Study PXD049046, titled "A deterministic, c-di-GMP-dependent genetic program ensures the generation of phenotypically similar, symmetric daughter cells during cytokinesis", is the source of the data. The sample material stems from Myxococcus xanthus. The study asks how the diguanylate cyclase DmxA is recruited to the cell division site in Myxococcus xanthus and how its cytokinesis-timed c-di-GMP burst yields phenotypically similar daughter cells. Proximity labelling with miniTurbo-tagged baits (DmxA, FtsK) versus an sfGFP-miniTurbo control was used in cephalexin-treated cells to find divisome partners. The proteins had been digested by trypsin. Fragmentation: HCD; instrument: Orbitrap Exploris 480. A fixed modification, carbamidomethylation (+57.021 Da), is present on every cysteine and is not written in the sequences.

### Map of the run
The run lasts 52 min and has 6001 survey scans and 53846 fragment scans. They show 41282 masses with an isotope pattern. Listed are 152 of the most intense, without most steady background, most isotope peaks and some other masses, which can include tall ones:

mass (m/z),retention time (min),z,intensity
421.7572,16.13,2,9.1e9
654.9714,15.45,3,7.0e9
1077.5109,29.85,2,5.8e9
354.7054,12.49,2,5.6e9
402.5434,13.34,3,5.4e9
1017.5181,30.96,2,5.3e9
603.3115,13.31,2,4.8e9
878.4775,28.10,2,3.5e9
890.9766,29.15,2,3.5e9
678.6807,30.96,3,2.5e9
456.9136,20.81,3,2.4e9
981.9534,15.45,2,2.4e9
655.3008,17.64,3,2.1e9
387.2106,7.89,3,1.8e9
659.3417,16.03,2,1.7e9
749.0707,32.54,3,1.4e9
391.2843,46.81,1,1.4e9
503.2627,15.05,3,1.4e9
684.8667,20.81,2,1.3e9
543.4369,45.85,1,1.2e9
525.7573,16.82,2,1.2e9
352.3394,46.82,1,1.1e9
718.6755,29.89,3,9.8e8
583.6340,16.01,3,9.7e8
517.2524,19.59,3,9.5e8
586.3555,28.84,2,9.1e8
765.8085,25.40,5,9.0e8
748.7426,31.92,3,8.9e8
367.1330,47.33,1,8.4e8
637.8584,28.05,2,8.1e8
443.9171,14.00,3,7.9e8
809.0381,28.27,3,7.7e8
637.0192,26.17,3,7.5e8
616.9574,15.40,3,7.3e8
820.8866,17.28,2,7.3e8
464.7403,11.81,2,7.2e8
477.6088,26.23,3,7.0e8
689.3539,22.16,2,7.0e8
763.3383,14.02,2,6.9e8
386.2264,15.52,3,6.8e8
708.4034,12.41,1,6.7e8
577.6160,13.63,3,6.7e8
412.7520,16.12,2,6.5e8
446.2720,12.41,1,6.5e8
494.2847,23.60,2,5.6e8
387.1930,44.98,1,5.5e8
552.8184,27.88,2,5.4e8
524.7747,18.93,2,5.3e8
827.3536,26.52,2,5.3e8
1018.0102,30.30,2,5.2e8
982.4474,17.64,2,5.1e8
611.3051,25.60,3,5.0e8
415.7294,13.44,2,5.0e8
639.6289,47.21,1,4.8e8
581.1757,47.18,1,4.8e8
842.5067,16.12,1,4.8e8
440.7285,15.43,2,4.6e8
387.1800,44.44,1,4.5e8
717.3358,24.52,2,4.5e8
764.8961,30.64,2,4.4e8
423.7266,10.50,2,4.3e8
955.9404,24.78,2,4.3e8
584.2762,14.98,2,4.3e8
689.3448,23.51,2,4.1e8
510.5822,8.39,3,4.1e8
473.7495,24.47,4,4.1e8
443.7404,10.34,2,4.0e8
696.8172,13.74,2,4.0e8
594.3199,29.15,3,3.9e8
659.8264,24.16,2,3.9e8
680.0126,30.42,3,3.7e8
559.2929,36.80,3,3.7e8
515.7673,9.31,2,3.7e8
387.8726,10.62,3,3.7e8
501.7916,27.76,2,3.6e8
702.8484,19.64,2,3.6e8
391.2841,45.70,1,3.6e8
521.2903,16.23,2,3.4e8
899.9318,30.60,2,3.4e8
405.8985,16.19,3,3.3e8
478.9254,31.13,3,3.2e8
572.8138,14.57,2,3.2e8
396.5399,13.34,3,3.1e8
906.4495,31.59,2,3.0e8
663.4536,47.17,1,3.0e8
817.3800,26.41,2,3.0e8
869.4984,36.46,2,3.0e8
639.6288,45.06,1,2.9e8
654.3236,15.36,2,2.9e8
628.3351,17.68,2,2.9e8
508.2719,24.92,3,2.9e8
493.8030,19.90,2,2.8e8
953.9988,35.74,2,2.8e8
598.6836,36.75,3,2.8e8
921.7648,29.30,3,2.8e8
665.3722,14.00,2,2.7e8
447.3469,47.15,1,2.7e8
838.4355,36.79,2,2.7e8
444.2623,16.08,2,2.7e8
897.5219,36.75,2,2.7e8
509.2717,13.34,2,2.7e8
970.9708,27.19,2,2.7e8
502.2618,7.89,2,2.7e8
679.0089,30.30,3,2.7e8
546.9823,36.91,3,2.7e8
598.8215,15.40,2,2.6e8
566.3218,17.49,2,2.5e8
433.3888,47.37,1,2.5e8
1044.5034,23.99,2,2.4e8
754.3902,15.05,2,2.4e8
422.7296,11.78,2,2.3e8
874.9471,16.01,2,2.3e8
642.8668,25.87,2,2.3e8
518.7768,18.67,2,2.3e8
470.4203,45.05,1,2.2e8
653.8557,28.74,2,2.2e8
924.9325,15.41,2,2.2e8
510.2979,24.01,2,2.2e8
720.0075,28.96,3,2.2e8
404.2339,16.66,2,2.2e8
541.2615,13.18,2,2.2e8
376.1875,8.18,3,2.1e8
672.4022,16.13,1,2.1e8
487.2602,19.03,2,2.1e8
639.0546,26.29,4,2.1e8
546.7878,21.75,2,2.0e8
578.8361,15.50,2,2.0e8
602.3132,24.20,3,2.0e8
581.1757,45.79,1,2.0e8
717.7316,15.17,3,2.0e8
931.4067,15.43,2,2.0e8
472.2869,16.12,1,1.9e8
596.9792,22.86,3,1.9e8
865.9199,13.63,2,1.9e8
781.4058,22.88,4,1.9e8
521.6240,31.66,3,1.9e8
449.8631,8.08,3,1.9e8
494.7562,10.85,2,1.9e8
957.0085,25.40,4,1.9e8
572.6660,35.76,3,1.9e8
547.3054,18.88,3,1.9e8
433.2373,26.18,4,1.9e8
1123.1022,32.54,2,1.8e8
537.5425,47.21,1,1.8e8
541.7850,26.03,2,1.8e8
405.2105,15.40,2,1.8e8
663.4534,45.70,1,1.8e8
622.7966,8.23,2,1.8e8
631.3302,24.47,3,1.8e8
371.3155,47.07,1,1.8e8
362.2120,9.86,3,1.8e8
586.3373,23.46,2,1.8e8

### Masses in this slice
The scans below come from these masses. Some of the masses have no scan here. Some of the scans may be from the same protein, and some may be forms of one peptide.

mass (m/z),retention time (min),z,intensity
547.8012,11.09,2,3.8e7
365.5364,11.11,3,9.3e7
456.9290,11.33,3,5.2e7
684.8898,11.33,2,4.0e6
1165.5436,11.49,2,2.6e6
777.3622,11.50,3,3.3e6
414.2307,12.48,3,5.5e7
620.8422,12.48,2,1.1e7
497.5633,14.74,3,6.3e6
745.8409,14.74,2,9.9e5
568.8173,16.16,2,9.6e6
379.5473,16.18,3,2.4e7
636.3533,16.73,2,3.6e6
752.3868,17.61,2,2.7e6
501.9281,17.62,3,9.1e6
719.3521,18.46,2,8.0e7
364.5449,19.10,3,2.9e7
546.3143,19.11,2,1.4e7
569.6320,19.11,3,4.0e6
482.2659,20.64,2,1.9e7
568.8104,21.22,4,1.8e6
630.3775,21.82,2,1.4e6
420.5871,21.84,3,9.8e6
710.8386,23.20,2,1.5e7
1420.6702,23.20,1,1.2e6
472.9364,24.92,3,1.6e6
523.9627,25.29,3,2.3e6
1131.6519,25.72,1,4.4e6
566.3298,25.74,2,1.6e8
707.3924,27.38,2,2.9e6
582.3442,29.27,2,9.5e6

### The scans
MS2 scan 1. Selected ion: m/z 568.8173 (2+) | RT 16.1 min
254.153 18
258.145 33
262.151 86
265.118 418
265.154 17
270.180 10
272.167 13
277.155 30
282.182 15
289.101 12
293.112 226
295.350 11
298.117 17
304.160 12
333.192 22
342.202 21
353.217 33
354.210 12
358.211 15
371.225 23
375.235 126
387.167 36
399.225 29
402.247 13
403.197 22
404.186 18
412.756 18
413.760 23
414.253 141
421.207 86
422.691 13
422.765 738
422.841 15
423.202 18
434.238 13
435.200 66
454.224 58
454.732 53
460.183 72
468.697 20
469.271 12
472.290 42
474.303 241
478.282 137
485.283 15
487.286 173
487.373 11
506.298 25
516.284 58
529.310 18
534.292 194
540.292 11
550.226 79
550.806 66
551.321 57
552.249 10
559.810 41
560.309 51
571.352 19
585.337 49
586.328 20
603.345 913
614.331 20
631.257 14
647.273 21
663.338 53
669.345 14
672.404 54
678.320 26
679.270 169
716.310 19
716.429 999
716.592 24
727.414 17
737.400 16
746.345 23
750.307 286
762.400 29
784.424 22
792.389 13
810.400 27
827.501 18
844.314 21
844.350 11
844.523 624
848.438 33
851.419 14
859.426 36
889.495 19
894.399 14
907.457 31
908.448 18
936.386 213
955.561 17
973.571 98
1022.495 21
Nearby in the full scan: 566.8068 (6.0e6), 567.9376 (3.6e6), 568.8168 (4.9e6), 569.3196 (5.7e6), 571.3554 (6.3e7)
Fragment assignments: int. EK = 258.15; y2 = 262.15; a2 = 265.12; b2 = 293.11; int. IEV = 342.20; int. EKI-H2O = 353.22; y3-NH3 = 358.21; int. EKI = 371.23; y3 = 375.24; b3-H2O = 403.20; y7-H2O 2+ = 413.76; y7-NH3 2+ = 414.25; b3 = 421.21; y7 2+ = 422.77; y4 = 474.30; y8-H2O 2+ = 478.28; y8 2+ = 487.29; a4 = 506.30; b4-H2O = 516.28; b4 = 534.29; parent-H2O 2+ = 559.81; parent-NH3 2+ = 560.31; y5-H2O = 585.34; y5 = 603.35; b5 = 663.34; y6 = 716.43; b6 = 762.40; y7-NH3 = 827.50; y7 = 844.52; y8-H2O = 955.56; y8 = 973.57
Candidate: YEKIEVLSR (0.99)
From: Large ribosomal subunit protein bL19 (rplS, Q1D6I1)
Probable co-eluting peptide: AEWAEDMER (2+, m/z 568.74): y2 = 304.16; b3 = 387.17; y3 = 435.20; y4 = 550.23; y5 = 679.27; y6 = 750.31; y7 = 936.39

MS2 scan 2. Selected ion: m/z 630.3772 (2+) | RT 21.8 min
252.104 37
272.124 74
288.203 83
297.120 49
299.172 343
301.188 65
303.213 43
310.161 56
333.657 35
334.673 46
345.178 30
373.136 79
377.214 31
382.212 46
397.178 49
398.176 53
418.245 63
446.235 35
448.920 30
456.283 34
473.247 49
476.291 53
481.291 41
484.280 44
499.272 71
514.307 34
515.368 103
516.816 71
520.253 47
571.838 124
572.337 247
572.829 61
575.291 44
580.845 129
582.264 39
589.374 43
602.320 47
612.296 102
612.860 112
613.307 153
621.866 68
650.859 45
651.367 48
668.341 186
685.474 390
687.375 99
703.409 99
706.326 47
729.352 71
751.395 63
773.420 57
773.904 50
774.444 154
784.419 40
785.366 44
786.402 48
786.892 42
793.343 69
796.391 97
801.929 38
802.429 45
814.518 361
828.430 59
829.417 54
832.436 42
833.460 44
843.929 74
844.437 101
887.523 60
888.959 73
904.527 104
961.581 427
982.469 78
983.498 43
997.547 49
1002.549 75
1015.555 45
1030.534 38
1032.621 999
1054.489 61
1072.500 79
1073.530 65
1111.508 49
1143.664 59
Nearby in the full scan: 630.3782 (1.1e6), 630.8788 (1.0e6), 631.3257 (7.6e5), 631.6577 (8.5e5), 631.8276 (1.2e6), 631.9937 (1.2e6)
Fragment assignments: b3 = 299.17; y2 = 303.21; a4 = 418.25; b4 = 446.24; y8 2+ = 481.29; y4 = 515.37; y9 2+ = 516.82; y10-H2O 2+ = 571.84; y10-NH3 2+ = 572.34; b5 = 575.29; y10 2+ = 580.85; parent-NH3 2+ = 621.87; y6 = 685.47; y7 = 814.52; y8 = 961.58; y9 = 1032.62; y10-NH3 = 1143.66
Candidate: VQAFEGIVIRK (0.99)
From: Large ribosomal subunit protein bL19 (rplS, Q1D6I1)
Probable co-eluting peptide: ADADLANIVTTR (2+, m/z 630.33): b4 = 373.14; y3 = 377.21; y6 = 703.41; y7 = 774.44

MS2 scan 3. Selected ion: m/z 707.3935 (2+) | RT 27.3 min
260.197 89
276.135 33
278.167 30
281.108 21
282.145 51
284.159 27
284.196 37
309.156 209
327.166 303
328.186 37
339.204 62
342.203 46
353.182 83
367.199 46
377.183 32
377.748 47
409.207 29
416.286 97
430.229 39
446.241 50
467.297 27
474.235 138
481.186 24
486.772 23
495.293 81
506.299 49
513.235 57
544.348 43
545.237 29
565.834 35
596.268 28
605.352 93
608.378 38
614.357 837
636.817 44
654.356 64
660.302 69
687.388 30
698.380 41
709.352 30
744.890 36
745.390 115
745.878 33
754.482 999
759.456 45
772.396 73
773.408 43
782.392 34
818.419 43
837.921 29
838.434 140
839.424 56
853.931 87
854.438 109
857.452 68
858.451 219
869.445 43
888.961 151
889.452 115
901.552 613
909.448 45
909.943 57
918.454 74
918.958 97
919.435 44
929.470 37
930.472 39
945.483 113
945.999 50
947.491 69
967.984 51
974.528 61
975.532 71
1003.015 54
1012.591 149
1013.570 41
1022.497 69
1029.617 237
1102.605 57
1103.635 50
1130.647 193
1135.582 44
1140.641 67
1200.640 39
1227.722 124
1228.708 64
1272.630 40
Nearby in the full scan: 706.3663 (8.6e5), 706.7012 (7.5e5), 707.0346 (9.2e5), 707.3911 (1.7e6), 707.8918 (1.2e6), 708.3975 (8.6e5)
Fragment assignments: y2 = 260.20; int. QF = 276.14; int. PTQ-H2O = 309.16; int. PTQ = 327.17; int. PLQ = 339.20; int. TQF = 377.18; y7 2+ = 377.75; y4 = 416.29; int. PTQF = 474.24; int. PLQGV = 495.29; b5 = 513.24; y5 = 544.35; y10 2+ = 565.83; y11-H2O 2+ = 605.35; int. PLQGVI = 608.38; y11 2+ = 614.36; b6 = 660.30; parent-H2O 2+ = 698.38; y7 = 754.48; y8 = 901.55; y9-NH3 = 1012.59; y9 = 1029.62; y10 = 1130.65; y11 = 1227.72
Candidate: GEPTQFPLQGVIK (0.99)
From: Peptidyl-prolyl cis-trans isomerase (MXAN_7110, Q1CWK0)

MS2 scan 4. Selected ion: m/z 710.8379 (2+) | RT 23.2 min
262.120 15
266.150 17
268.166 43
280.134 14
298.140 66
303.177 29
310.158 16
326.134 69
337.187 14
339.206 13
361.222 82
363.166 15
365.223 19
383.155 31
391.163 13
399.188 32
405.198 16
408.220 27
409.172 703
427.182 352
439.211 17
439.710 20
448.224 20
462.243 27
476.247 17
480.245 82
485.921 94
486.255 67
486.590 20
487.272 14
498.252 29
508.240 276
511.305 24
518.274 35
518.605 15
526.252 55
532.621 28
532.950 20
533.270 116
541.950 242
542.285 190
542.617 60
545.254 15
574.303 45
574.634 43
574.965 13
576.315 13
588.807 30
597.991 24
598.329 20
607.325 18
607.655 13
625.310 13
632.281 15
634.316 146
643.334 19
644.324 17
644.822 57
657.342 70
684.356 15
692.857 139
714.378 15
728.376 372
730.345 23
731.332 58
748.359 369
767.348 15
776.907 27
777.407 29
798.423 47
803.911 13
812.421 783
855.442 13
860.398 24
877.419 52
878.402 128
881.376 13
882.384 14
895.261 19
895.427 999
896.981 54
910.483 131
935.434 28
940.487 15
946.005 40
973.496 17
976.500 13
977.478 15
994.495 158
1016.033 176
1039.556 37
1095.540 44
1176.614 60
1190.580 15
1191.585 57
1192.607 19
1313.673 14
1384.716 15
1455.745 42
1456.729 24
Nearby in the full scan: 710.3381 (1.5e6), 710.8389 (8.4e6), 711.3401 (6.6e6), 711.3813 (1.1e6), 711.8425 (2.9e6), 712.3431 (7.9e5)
Fragment assignments: int. FN = 262.12; a3 = 298.14; b3 = 326.13; y3 = 361.22; int. FNT = 363.17; a4 = 399.19; b4-H2O = 409.17; b4 = 427.18; y8-H2O 2+ = 439.21; y4 = 476.25; b5-H2O = 508.24; b5 = 526.25; y5 = 533.27; y11-H2O 2+ = 588.81; y6 = 634.32; y7-H2O = 730.35; y7-NH3 = 731.33; y7 = 748.36; y8-H2O = 877.42; y8-NH3 = 878.40; y8 = 895.43; y9-NH3 = 977.48; y9 = 994.50; y10 = 1095.54; y11-H2O = 1176.61
Candidate: [-17.0265]-QDVTVFNTGDSVR (0.99)
From: Large ribosomal subunit protein bL19 (rplS, Q1D6I1)

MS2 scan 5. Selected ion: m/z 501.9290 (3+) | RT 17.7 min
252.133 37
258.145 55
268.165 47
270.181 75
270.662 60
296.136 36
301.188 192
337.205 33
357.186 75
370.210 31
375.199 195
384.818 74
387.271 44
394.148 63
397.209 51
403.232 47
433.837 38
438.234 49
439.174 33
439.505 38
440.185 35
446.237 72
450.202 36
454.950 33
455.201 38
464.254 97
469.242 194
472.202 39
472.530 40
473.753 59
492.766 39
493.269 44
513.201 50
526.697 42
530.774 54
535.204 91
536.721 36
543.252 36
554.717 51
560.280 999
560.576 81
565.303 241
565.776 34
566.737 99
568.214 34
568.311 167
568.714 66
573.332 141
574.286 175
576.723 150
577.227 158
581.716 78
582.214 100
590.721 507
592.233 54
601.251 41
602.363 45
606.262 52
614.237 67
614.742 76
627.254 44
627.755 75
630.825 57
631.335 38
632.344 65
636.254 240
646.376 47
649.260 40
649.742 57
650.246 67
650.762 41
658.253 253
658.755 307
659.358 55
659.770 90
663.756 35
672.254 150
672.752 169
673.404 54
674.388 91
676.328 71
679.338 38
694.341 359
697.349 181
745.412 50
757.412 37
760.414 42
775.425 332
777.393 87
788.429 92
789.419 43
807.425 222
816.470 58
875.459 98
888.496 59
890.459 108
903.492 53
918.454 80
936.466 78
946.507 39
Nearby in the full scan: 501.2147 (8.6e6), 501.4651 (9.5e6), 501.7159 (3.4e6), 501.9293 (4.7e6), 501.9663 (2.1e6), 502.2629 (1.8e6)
Fragment assignments: int. PAV = 268.17; y3 = 301.19; b8-NH3 2+ = 397.21; y4 = 464.25; b5 = 469.24; y5 = 565.30; b6 = 568.31; y6-H2O = 676.33; b13 2+ = 679.34; y6 = 694.34; b7 = 697.35; y7-H2O = 789.42; y7 = 807.43; y8-H2O = 918.45; y8 = 936.47
Candidate: GDKPAVELETYGPK (0.99)
From: Peptidyl-prolyl cis-trans isomerase (MXAN_7110, Q1CWK0)

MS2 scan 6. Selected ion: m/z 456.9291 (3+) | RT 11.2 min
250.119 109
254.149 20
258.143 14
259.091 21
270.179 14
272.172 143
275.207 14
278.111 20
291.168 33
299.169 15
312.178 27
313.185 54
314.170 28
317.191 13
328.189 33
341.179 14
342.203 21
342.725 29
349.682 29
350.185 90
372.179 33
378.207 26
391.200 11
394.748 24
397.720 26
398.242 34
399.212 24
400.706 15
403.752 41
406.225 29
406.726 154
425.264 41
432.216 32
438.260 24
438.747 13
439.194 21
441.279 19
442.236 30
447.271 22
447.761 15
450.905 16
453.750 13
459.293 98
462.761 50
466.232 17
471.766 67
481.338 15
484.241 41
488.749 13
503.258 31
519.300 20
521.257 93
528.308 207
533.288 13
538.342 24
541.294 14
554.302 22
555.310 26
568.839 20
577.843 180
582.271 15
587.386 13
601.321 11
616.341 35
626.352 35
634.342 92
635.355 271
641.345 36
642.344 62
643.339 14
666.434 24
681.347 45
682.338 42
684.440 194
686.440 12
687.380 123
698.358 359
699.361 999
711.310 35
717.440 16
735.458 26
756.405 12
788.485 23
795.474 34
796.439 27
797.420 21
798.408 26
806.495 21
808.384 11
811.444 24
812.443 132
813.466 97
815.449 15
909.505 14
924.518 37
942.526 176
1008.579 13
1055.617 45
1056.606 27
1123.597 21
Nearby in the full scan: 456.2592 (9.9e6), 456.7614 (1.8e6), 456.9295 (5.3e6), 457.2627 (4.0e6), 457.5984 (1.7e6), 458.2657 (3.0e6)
Fragment assignments: y2 = 275.21; int. KPS = 313.19; b3 = 314.17; int. DVI = 328.19; int. VIE = 342.20; y6 2+ = 342.73; int. IEE = 372.18; y7-H2O 2+ = 398.24; y4-H2O = 441.28; y4 = 459.29; y8-H2O 2+ = 462.76; y8 2+ = 471.77; int. EEPK = 484.24; y9-H2O 2+ = 519.30; y9 2+ = 528.31; y10-H2O 2+ = 568.84; y10 2+ = 577.84; y5 = 587.39; y11-H2O 2+ = 626.35; y11 2+ = 635.36; y6-H2O = 666.43; y6 = 684.44; y7-H2O = 795.47; y8-H2O = 924.52; y8 = 942.53; y9 = 1055.62
Candidate: VDVIEEPKPSKK (0.99)
From: Large ribosomal subunit protein bL19 (rplS, Q1D6I1)
Probable co-eluting peptide: VIGSELHR (2+, m/z 455.76): y2 = 312.18; y3 = 425.26; y4 = 554.30; y6 = 698.36; y7 = 811.44

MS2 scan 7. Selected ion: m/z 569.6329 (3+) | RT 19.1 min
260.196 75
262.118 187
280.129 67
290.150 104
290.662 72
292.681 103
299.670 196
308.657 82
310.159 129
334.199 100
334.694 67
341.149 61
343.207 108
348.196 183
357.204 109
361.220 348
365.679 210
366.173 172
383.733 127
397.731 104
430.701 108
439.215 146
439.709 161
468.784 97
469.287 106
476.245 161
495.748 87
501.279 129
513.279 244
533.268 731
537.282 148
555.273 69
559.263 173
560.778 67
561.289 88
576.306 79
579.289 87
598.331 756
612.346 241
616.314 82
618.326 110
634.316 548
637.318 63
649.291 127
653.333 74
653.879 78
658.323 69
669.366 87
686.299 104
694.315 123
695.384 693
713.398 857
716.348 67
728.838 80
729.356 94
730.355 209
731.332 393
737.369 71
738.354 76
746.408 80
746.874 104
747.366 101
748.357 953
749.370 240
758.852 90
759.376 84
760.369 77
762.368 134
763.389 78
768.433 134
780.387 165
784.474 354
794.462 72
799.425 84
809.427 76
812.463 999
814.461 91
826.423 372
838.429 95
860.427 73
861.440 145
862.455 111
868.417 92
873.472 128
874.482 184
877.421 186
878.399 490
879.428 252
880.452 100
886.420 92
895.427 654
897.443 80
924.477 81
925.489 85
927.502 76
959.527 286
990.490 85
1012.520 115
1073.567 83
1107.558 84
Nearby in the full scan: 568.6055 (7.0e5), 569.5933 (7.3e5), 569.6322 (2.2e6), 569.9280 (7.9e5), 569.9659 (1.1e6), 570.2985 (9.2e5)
Compared with scan 4, the neutral mass is about 286.22 Da heavier. Recurring here: scan 4's y3, y4, y5, y6, y7 and y8. Shifted by that mass: scan 4's b3 to 612.35 (b5 here), b4 to 713.40 (b6 here), b5 to 812.46 (b7 here).
Fragment assignments: int. FN = 262.12; y6-H2O 2+ = 308.66; y3-H2O = 343.21; b6-H2O 2+ = 348.20; b6 2+ = 357.20; y3 = 361.22; y7-H2O 2+ = 365.68; y7-NH3 2+ = 366.17; b7-H2O 2+ = 397.73; y8-H2O 2+ = 439.22; y8-NH3 2+ = 439.71; y4 = 476.25; b4 = 513.28; y5 = 533.27; b5 = 612.35; y6 = 634.32; b6-H2O = 695.38; b6 = 713.40; y7-H2O = 730.36; y7-NH3 = 731.33; y7 = 748.36; b7-H2O = 794.46; b7 = 812.46; y8-H2O = 877.42; y8-NH3 = 878.40; y8 = 895.43; b8 = 959.53; b9 = 1073.57
Candidate: LRQDVTVFNTGDSVR (0.99)
From: Large ribosomal subunit protein bL19 (rplS, Q1D6I1)

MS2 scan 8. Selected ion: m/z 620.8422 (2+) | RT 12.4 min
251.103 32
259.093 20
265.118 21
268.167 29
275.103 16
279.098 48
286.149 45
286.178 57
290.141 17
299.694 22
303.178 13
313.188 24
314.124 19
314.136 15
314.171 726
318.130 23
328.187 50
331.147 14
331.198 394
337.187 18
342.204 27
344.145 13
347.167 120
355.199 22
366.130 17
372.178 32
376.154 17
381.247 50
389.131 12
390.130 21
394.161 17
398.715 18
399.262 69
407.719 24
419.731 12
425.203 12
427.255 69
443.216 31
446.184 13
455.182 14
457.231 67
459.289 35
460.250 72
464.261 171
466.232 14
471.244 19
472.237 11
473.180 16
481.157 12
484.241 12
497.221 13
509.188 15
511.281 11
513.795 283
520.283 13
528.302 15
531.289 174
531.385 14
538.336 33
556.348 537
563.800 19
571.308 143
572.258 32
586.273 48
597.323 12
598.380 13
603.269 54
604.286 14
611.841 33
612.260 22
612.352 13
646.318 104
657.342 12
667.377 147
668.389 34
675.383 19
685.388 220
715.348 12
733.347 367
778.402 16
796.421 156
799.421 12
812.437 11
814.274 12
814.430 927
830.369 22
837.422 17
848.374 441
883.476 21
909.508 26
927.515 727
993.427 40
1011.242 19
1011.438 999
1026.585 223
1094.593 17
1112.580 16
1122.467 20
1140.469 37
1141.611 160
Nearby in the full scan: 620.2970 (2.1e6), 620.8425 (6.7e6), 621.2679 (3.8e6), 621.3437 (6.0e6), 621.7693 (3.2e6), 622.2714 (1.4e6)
Against scan 6, the neutral mass is about 128.10 Da lighter. The peaks in common include that scan's b3. Shifted by that mass, divided by the ion's charge: scan 6's y4 to 331.20 (y3 here), y5 to 459.29 (y4 here), y6 to 556.35 (y5 here), y8 to 814.43 (y7 here), y8 2+ to 407.72 (y7 2+ here).
Fragment assignments: int. EE = 259.09; a3 = 286.18; y3-H2O = 313.19; b3 = 314.17; int. DVI = 328.19; y3 = 331.20; int. EPK-H2O = 337.19; int. VIE = 342.20; int. EPK = 355.20; int. IEE = 372.18; y7-H2O 2+ = 398.72; a4 = 399.26; y7 2+ = 407.72; b4 = 427.26; int. DVIE = 457.23; y4 = 459.29; y8 2+ = 464.26; int. VIEE = 471.24; int. EEPK = 484.24; y9 2+ = 513.80; y5-H2O = 538.34; y5 = 556.35; y10 2+ = 571.31; parent-H2O 2+ = 611.84; y6-H2O = 667.38; y6 = 685.39; y7-H2O = 796.42; y7 = 814.43; y8-H2O = 909.51; y8 = 927.52; y9 = 1026.59; y10 = 1141.61
Candidate: VDVIEEPKPSK (0.99)
From: Large ribosomal subunit protein bL19 (rplS, Q1D6I1)

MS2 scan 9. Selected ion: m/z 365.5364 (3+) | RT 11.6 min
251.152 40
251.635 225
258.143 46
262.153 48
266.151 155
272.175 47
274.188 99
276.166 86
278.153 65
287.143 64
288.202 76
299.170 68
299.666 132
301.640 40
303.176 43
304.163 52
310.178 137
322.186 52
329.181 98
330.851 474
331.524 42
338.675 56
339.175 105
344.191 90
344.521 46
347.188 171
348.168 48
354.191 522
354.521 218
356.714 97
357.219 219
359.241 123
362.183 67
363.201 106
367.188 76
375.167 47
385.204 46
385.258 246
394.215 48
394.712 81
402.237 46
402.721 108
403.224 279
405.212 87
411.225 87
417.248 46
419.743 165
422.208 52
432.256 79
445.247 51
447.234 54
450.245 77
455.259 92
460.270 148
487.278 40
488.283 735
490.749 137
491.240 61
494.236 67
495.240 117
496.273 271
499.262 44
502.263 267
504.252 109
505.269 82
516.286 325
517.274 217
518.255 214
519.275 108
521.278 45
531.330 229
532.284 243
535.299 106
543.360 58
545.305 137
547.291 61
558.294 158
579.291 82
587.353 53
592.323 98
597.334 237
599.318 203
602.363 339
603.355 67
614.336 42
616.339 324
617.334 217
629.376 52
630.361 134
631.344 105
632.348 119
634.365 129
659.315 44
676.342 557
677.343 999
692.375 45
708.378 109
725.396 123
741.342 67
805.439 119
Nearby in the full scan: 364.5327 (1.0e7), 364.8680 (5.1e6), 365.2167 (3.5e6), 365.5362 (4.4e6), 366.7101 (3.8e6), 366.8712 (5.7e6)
Fragment assignments: y5 2+ = 299.17; y3-H2O = 329.18; y3 = 347.19; y6-H2O 2+ = 354.19; y6 2+ = 363.20; y7-NH3 2+ = 411.23; y7 2+ = 419.74; y8 2+ = 455.26; y4 = 460.27; y5 = 597.33; y6-NH3 = 708.38; y6 = 725.40
Candidate: NAAIQHIEAK (0.90)
From: Large ribosomal subunit protein bL19 (rplS, Q1D6I1)

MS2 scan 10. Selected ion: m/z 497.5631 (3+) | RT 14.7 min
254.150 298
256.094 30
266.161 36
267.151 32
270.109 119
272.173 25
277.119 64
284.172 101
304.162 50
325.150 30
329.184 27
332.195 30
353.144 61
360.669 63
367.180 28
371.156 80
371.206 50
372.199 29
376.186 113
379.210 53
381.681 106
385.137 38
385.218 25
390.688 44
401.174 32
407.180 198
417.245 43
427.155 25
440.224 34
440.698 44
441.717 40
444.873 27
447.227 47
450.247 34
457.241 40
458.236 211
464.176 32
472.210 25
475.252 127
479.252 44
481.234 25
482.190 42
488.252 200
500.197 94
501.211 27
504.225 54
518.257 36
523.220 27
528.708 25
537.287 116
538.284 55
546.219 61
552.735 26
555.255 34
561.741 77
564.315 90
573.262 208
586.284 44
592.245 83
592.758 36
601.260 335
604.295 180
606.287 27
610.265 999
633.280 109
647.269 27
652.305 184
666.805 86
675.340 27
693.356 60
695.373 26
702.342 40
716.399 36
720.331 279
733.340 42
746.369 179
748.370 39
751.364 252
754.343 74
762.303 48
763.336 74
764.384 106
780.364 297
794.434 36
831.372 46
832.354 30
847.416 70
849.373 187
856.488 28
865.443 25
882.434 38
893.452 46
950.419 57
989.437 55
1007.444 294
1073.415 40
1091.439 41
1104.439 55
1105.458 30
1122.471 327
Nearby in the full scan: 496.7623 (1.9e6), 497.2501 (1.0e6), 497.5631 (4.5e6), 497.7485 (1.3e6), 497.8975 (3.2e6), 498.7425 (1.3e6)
Fragment assignments: b3-H2O = 254.15; y2-H2O = 266.16; int. PDG = 270.11; int. EF = 277.12; y2 = 284.17; y6 2+ = 360.67; int. PDGT = 371.16; y3 = 371.21; y11 3+ = 407.18; int. DSSH = 427.16; y4-H2O = 440.22; y12 3+ = 444.87; y4 = 458.24; int. PDGTE = 500.20; y9 2+ = 504.23; y10-H2O 2+ = 552.74; y5-H2O = 555.26; y10 2+ = 561.74; y5 = 573.26; y11-H2O 2+ = 601.26; y11 2+ = 610.27; int. PDGTEF = 647.27; y12 2+ = 666.81; y6 = 720.33; y7-NH3 = 832.35; y7 = 849.37; y8 = 950.42; y9-H2O = 989.44; y9 = 1007.44; y10 = 1122.47
Candidate: GTLPDGTEFDSSHK (0.99)
From: Peptidyl-prolyl cis-trans isomerase (MXAN_7110, Q1CWK0)

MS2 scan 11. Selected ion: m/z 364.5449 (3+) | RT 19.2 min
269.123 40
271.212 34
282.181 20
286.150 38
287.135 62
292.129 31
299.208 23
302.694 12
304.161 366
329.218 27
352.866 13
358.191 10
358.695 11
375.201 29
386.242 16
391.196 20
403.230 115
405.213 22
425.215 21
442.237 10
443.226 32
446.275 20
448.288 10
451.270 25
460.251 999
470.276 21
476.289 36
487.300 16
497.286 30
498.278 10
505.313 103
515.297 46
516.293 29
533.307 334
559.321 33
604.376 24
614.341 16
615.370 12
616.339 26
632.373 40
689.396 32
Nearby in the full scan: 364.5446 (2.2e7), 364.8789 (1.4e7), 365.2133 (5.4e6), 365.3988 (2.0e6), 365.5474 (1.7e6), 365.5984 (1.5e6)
Fragment assignments: y2-H2O = 286.15; y2-NH3 = 287.14; int. SFG = 292.13; y2 = 304.16; b3 = 329.22; int. SFGV = 391.20; y3 = 403.23; int. LSFG = 405.21; y4-H2O = 442.24; y4-NH3 = 443.23; a4 = 448.29; y4 = 460.25; b4 = 476.29; a5 = 505.31; b5-H2O = 515.30; b5 = 533.31; y5 = 559.32; y6 = 616.34; b6 = 632.37; b7 = 689.40
Candidate: KLSFGVGVER (0.99)
From: Large ribosomal subunit protein bL19 (rplS, Q1D6I1)

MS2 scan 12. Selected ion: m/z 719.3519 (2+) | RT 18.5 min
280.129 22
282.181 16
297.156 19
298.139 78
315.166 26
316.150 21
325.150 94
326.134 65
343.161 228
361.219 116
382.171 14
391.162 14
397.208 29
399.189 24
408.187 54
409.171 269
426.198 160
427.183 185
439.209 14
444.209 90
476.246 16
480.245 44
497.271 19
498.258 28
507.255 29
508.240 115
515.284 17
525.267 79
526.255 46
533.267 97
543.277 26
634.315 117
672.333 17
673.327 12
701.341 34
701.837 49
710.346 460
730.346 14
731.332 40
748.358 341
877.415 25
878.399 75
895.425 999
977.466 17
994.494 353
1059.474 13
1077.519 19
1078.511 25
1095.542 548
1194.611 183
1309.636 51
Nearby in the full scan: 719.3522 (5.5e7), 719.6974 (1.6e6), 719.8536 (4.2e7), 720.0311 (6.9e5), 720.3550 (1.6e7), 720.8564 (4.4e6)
Relative to scan 4, this peptide measures about 17.03 Da heavier. Shared peaks include that scan's y3, y4, y5, y6, y7, y8, y9 and y10. Moved by the same mass: scan 4's b3 to 343.16, b4 to 444.21, b5 to 543.28.
Fragment assignments: int. DVT-H2O = 298.14; a3 = 315.17; int. DVT = 316.15; b3-H2O = 325.15; b3-NH3 = 326.13; b3 = 343.16; y3 = 361.22; b4-H2O = 426.20; b4-NH3 = 427.18; y8-H2O 2+ = 439.21; b4 = 444.21; y4 = 476.25; a5 = 515.28; b5-H2O = 525.27; b5-NH3 = 526.26; y5 = 533.27; b5 = 543.28; y6 = 634.32; b6-H2O = 672.33; parent-H2O 2+ = 710.35; y7-H2O = 730.35; y7-NH3 = 731.33; y7 = 748.36; y8-H2O = 877.42; y8-NH3 = 878.40; y8 = 895.43; y9-NH3 = 977.47; y9 = 994.49; b10-H2O = 1059.47; y10-NH3 = 1078.51; y10 = 1095.54; y11 = 1194.61; y12 = 1309.64
Candidate: QDVTVFNTGDSVR (0.99)
From: Large ribosomal subunit protein bL19 (rplS, Q1D6I1)

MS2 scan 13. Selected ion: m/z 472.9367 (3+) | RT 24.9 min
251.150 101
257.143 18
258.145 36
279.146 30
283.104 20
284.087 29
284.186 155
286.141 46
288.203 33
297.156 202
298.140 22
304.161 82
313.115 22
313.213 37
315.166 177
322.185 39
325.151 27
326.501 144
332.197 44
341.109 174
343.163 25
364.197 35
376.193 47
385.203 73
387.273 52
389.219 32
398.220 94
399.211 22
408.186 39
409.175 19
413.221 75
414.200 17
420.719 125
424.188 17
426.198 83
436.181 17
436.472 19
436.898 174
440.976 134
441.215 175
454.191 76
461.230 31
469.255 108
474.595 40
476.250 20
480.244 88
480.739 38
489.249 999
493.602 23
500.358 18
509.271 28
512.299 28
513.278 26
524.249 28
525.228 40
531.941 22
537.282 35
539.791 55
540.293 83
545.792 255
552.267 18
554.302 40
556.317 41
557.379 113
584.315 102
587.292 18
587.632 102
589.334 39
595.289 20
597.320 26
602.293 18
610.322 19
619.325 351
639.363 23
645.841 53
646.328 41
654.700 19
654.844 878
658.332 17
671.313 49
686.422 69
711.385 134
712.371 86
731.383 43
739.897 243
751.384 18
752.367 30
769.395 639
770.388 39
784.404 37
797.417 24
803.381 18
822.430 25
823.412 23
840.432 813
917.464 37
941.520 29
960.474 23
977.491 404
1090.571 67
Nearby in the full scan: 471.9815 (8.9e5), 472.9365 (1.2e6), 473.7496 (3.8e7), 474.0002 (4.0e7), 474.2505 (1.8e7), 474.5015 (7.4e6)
Fragment assignments: b4 2+ = 257.14; y2 = 288.20; y3 = 387.27; y4 = 500.36; b4 = 513.28; a5 = 556.32; y5 = 557.38; b5 = 584.32; y6 = 686.42; b6 = 731.38
Candidate: ERVQAFEGIVIR (0.90)
From: Large ribosomal subunit protein bL19 (rplS, Q1D6I1)
Probable co-eluting peptide: LQGDGLAFIHAGGTLHER (4+, m/z 473.75): y2 = 304.16; b4 = 414.20; y4 = 554.30; y6 = 712.37; y7 = 769.40; y8 = 840.43; y9 = 977.49; y10 = 1090.57

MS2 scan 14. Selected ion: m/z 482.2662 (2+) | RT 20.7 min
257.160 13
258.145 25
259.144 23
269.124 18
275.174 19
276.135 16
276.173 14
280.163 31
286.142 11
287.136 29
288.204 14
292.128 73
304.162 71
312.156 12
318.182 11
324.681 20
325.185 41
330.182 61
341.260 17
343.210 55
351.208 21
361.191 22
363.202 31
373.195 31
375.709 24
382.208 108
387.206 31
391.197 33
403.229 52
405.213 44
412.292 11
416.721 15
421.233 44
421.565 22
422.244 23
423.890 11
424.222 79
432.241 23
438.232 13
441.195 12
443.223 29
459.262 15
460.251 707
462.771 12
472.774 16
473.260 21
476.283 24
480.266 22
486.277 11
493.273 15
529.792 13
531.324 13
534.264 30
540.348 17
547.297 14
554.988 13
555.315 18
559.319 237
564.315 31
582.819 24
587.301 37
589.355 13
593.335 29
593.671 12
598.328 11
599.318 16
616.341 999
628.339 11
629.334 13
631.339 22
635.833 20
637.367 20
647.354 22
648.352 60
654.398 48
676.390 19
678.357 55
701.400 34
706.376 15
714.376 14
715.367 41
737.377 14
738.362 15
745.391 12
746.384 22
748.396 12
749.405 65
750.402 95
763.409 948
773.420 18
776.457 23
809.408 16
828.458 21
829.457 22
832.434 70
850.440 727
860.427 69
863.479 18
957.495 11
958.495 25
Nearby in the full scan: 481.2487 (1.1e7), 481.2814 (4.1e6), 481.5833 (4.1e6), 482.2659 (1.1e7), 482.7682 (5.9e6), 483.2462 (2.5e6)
Compared with scan 11, this peptide measures about 128.10 Da lighter. The peaks in common include scan 11's y2, y3, y4, y5 and y6. Moved by the same mass: that scan's b5 to 405.21 (b4 here).
Fragment assignments: y5 2+ = 280.16; int. GVE = 286.14; y2-NH3 = 287.14; int. SFG = 292.13; y2 = 304.16; b3-H2O = 330.18; y7 2+ = 382.21; b4-H2O = 387.21; int. SFGV = 391.20; y3 = 403.23; b4 = 405.21; y8-H2O 2+ = 416.72; y4-NH3 = 443.22; y4 = 460.25; parent-H2O 2+ = 473.26; y5 = 559.32; y6-H2O = 598.33; y6-NH3 = 599.32; y6 = 616.34; y7-H2O = 745.39; y7-NH3 = 746.38; y7 = 763.41; y8-H2O = 832.43; y8 = 850.44
Candidate: LSFGVGVER (0.99)
From: Large ribosomal subunit protein bL19 (rplS, Q1D6I1)
Probable co-eluting peptide: KLVAQNLNAAFQK (3+, m/z 482.28): b4 = 412.29; y4 = 493.27; b5 = 540.35; y5 = 564.32; y6 = 678.36

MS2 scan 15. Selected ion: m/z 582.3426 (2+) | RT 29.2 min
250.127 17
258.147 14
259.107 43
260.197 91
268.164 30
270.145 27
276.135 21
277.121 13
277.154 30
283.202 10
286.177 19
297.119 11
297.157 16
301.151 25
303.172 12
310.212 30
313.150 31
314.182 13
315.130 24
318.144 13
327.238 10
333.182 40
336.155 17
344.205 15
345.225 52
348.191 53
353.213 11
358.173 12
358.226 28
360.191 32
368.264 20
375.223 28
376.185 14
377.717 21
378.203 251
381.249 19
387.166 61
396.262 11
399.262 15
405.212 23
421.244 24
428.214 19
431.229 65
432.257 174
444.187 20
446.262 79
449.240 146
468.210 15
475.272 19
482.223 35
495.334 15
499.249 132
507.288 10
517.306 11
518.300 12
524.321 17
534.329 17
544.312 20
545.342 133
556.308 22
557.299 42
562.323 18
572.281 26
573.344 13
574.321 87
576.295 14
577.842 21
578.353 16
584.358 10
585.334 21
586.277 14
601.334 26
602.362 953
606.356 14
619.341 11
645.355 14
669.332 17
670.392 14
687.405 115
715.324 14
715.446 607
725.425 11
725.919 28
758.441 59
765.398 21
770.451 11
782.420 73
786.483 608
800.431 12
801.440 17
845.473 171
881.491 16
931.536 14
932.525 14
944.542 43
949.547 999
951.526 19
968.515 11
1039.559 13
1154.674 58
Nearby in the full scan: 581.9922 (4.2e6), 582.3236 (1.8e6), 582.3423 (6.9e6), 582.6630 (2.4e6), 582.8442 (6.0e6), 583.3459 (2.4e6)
Fragment assignments: int. GLS = 258.15; int. LY = 277.15; y3 = 345.23; int. LYA = 348.19; y7 2+ = 358.23; b3-H2O = 360.19; b3 = 378.20; int. YALG = 405.21; a4 = 421.24; b4-H2O = 431.23; y4 = 432.26; b4 = 449.24; y9 2+ = 475.27; a5 = 534.33; b5-H2O = 544.31; y5 = 545.34; b5 = 562.32; parent-H2O 2+ = 573.34; y6-NH3 = 585.33; b6-H2O = 601.33; y6 = 602.36; b6 = 619.34; y7 = 715.45; y8 = 786.48; y9-H2O = 931.54; y9-NH3 = 932.53; y9 = 949.55
Candidate: TLYALGLSIGR (0.99)
From: Peptidyl-prolyl cis-trans isomerase (MXAN_7110, Q1CWK0)
Probable co-eluting peptide: EFQGKPLVSALQADLK (3+, m/z 581.99): y2 = 260.20; b2 = 277.12; y3 = 375.22; y4 = 446.26; y5 = 574.32; y6 = 687.41; y7 = 758.44; b7 = 800.43; y8 = 845.47; y9 = 944.54; y11 = 1154.67

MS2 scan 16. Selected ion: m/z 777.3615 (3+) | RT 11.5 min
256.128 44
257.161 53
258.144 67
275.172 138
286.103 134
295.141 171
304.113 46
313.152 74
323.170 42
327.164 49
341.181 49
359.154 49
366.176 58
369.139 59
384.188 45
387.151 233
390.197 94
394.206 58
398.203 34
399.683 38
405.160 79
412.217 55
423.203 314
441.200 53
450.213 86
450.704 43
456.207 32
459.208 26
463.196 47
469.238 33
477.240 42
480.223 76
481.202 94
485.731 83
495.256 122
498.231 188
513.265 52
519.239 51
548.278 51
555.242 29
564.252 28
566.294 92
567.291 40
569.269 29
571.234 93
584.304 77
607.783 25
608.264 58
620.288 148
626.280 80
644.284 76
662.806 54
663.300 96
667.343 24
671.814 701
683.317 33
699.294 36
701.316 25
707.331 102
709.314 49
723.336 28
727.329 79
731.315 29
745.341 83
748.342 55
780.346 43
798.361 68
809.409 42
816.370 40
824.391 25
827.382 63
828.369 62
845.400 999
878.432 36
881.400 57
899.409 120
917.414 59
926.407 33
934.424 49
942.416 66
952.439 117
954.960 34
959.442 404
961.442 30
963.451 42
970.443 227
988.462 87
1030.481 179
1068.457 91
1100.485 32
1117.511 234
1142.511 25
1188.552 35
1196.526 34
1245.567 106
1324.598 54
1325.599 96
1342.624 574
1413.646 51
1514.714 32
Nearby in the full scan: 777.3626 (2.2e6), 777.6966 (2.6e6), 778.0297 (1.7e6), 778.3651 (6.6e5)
Fragment assignments: y2-H2O = 257.16; y2-NH3 = 258.14; y2 = 275.17; b3-H2O = 286.10; b3 = 304.11; int. PGAS = 313.15; int. PQT = 327.16; int. TPAA = 341.18; int. QTE = 359.15; int. PGASA = 384.19; b4-H2O = 387.15; y3 = 390.20; b4 = 405.16; int. PAATA = 412.22; y7 2+ = 423.20; int. PQTE = 456.21; y8 2+ = 480.22; int. PGASAN = 498.23; int. PAATAT = 513.27; y4 = 519.24; b6-H2O = 555.24; int. PQTED = 571.23; y5 = 620.29; b7-H2O = 626.28; b7 = 644.28; y13-H2O 2+ = 662.81; y13-NH3 2+ = 663.30; y13 2+ = 671.81; int. PQTEDQ = 699.29; y14 2+ = 707.33; b8-H2O = 727.33; y6-NH3 = 731.32; b8 = 745.34; y6 = 748.34; b9-H2O = 798.36; b9 = 816.37; y7-H2O = 827.38; y7-NH3 = 828.37; y7 = 845.40; b10-H2O = 899.41; b10 = 917.41; y8-NH3 = 942.42; y20-NH3 2+ = 954.96; y8 = 959.44; y20 2+ = 963.45; b11-H2O = 970.44; b11 = 988.46; y9 = 1030.48; y10-NH3 = 1100.49; y10 = 1117.51; y11 = 1188.55; y12 = 1245.57; y13-H2O = 1324.60; y13-NH3 = 1325.60; y13 = 1342.62; y14 = 1413.65; y15 = 1514.71
Candidate: TDSTPAATATAPGASANPQTEDQK (0.99)
From: Peptidyl-prolyl cis-trans isomerase (MXAN_7110, Q1CWK0)

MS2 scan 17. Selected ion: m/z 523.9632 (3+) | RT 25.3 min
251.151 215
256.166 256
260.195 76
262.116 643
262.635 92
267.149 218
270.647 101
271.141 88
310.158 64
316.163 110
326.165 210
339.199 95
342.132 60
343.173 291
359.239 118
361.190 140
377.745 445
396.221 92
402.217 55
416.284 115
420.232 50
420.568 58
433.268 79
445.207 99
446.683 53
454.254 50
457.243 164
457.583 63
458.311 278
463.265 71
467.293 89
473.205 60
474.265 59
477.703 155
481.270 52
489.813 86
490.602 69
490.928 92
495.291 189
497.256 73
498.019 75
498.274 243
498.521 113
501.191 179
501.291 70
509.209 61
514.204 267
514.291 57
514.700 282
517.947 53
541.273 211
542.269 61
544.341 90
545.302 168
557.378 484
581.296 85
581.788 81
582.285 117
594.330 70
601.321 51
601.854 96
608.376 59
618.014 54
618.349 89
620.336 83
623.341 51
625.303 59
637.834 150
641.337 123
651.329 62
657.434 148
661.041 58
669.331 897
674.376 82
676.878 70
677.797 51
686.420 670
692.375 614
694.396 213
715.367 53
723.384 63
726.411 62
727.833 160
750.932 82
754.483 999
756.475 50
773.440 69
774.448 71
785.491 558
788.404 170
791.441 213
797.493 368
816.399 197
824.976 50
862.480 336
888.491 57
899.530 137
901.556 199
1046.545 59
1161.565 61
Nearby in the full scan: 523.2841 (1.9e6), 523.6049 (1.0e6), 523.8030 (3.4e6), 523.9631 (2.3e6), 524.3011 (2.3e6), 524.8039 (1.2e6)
Relative to scan 3, this peptide measures about 156.10 Da heavier. Shared peaks include that scan's y2, y4, y5, y7, y7 2+ and y8. Moved by the same mass: that scan's b5 to 669.33 (b6 here), b6 to 816.40 (b7 here).
Fragment assignments: y2 = 260.20; b5 2+ = 271.14; b6-H2O 2+ = 326.17; b3 = 343.17; y7 2+ = 377.75; y4 = 416.28; int. PLQGV = 495.29; b5 = 541.27; y5 = 544.34; int. PLQGVI = 608.38; a6 = 641.34; b6-H2O = 651.33; y6 = 657.43; b6 = 669.33; y7 = 754.48; a7 = 788.40; b7 = 816.40; y8 = 901.56
Candidate: RGEPTQFPLQGVIK (0.99)
From: Peptidyl-prolyl cis-trans isomerase (MXAN_7110, Q1CWK0)
Probable co-eluting peptide: ALAVFAEAVR (2+, m/z 523.80): b3 = 256.17; y4 = 474.27; y5 = 545.30; y6 = 692.38; y7 = 791.44; y8 = 862.48

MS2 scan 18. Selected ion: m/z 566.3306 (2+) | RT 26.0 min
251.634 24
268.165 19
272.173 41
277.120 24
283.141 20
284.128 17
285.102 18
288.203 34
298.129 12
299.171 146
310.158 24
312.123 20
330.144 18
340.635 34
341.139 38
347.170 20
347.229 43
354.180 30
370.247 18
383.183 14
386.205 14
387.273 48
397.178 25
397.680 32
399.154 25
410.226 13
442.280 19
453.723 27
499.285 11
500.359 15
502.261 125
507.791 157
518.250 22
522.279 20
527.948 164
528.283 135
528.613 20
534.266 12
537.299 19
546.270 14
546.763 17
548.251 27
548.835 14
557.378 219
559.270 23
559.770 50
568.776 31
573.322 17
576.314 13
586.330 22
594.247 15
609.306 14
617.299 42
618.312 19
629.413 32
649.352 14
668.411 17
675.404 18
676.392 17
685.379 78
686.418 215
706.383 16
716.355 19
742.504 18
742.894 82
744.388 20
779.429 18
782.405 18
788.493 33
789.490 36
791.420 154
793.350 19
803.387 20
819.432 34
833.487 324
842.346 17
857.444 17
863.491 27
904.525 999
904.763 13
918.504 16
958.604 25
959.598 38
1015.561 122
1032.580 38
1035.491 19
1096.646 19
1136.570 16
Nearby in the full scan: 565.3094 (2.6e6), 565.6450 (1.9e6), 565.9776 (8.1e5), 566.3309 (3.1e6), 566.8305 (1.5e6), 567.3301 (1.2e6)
Relative to scan 2, the neutral mass is about 128.09 Da lighter. The peaks in common include scan 2's b3. Shifted by that mass: scan 2's y4 to 387.27 (y3 here), y6 to 557.38 (y5 here), y7 to 686.42 (y6 here), y8 to 833.49 (y7 here), y9 to 904.53 (y8 here).
Fragment assignments: int. FE = 277.12; y2 = 288.20; b3 = 299.17; int. QAF = 347.17; y3-NH3 = 370.25; y3 = 387.27; y4 = 500.36; y9-H2O 2+ = 507.79; y5 = 557.38; y6-H2O = 668.41; y6 = 686.42; y7 = 833.49; y8 = 904.53; y9-NH3 = 1015.56; y9 = 1032.58
Candidate: VQAFEGIVIR (0.99)
From: Large ribosomal subunit protein bL19 (rplS, Q1D6I1)
Probable co-eluting peptide: IPDADSHGLLQTVISK (3+, m/z 565.31): y3 = 347.23; y6 = 675.40; y7 = 788.49; b8 = 793.35

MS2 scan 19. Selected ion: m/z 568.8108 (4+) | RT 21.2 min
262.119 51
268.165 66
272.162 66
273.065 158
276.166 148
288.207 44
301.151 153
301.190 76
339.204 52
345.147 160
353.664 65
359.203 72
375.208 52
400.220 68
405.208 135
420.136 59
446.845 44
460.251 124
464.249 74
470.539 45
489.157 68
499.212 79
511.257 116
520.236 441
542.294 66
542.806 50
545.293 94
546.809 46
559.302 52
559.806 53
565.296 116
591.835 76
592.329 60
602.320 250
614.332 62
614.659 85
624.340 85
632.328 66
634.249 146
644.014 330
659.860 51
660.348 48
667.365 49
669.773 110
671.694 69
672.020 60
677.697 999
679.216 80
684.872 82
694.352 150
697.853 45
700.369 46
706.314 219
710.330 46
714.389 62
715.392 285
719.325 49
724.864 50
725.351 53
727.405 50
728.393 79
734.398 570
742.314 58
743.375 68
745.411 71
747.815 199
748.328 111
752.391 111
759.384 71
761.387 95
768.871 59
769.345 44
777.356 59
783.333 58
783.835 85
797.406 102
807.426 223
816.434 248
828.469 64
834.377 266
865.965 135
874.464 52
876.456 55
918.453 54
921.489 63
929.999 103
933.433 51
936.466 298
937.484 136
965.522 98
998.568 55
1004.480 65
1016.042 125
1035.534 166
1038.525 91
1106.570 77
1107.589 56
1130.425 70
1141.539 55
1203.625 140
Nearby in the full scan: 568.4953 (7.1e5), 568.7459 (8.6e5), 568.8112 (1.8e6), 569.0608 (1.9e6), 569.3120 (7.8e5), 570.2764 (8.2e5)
Against scan 5, this peptide measures about 768.45 Da heavier. Recurring here: that scan's y3, y4, y5, y7 and y8.
Fragment assignments: int. PAV = 268.17; int. GIT = 272.16; int. TAQ = 301.15; y3 = 301.19; int. TAQV = 400.22; y4 = 464.25; b6 = 542.29; y5 = 565.30; y11 2+ = 602.32; b7-NH3 = 624.34; y18 3+ = 644.01; y19 3+ = 677.70; y20 3+ = 715.39; y21 3+ = 734.40; y14-H2O 2+ = 743.38; y14 2+ = 752.39; y7 = 807.43; y15 2+ = 816.43; y16 2+ = 865.97; y8-H2O = 918.45; y17-NH3 2+ = 921.49; y17 2+ = 930.00; y8 = 936.47; y18 2+ = 965.52; y19 2+ = 1016.04; y9 = 1035.53; y10 = 1106.57; y11 = 1203.63
Candidate: AGITAQVKGDKPAVELETYGPK (0.99)
From: Peptidyl-prolyl cis-trans isomerase (MXAN_7110, Q1CWK0)

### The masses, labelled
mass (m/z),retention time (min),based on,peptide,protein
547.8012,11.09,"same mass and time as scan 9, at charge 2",NAAIQHIEAK,rplS
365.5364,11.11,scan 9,NAAIQHIEAK,rplS
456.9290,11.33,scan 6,VDVIEEPKPSKK,rplS
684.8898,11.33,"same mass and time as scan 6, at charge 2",VDVIEEPKPSKK,rplS
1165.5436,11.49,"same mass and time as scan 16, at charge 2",TDSTPAATATAPGASANPQTEDQK,Peptidyl-prolyl cis-trans isomerase (Q1CWK0)
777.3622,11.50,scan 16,TDSTPAATATAPGASANPQTEDQK,Peptidyl-prolyl cis-trans isomerase (Q1CWK0)
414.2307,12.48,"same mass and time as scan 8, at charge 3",VDVIEEPKPSK,rplS
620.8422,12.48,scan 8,VDVIEEPKPSK,rplS
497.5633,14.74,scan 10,GTLPDGTEFDSSHK,Peptidyl-prolyl cis-trans isomerase (Q1CWK0)
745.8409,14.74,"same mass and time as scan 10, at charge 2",GTLPDGTEFDSSHK,Peptidyl-prolyl cis-trans isomerase (Q1CWK0)
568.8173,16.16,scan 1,YEKIEVLSR,rplS
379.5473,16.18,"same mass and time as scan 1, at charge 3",YEKIEVLSR,rplS
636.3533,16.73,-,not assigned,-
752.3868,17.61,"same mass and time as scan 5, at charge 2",GDKPAVELETYGPK,Peptidyl-prolyl cis-trans isomerase (Q1CWK0)
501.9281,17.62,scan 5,GDKPAVELETYGPK,Peptidyl-prolyl cis-trans isomerase (Q1CWK0)
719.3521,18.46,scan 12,QDVTVFNTGDSVR,rplS
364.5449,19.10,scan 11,KLSFGVGVER,rplS
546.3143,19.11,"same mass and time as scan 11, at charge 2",KLSFGVGVER,rplS
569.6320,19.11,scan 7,LRQDVTVFNTGDSVR,rplS
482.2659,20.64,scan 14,LSFGVGVER,rplS
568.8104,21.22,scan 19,AGITAQVKGDKPAVELETYGPK,Peptidyl-prolyl cis-trans isomerase (Q1CWK0)
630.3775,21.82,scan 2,VQAFEGIVIRK,rplS
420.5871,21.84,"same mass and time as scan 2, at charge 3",VQAFEGIVIRK,rplS
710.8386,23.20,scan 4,[-17.0265]-QDVTVFNTGDSVR,rplS
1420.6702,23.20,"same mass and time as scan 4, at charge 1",[-17.0265]-QDVTVFNTGDSVR,rplS
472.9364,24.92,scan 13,ERVQAFEGIVIR,rplS
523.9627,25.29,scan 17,RGEPTQFPLQGVIK,Peptidyl-prolyl cis-trans isomerase (Q1CWK0)
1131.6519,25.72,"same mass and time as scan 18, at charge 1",VQAFEGIVIR,rplS
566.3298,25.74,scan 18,VQAFEGIVIR,rplS
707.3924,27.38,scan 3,GEPTQFPLQGVIK,Peptidyl-prolyl cis-trans isomerase (Q1CWK0)
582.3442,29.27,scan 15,TLYALGLSIGR,Peptidyl-prolyl cis-trans isomerase (Q1CWK0)

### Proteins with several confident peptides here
- Scans 1, 2, 4, 6, 7, 8, 9, 11, 12, 13, 14 and 18: 11 peptides of Large ribosomal subunit protein bL19 (rplS, Q1D6I1). These scans cover residues 3-12, 14-28, 39-51, 64-73, 82-90 and 111-122 of its 127 residues.
- Scans 3, 5, 10, 15, 16, 17 and 19: 7 peptides of Peptidyl-prolyl cis-trans isomerase (MXAN_7110, Q1CWK0). These scans cover residues 22-56, 73-94 and 159-186 of its 259 residues.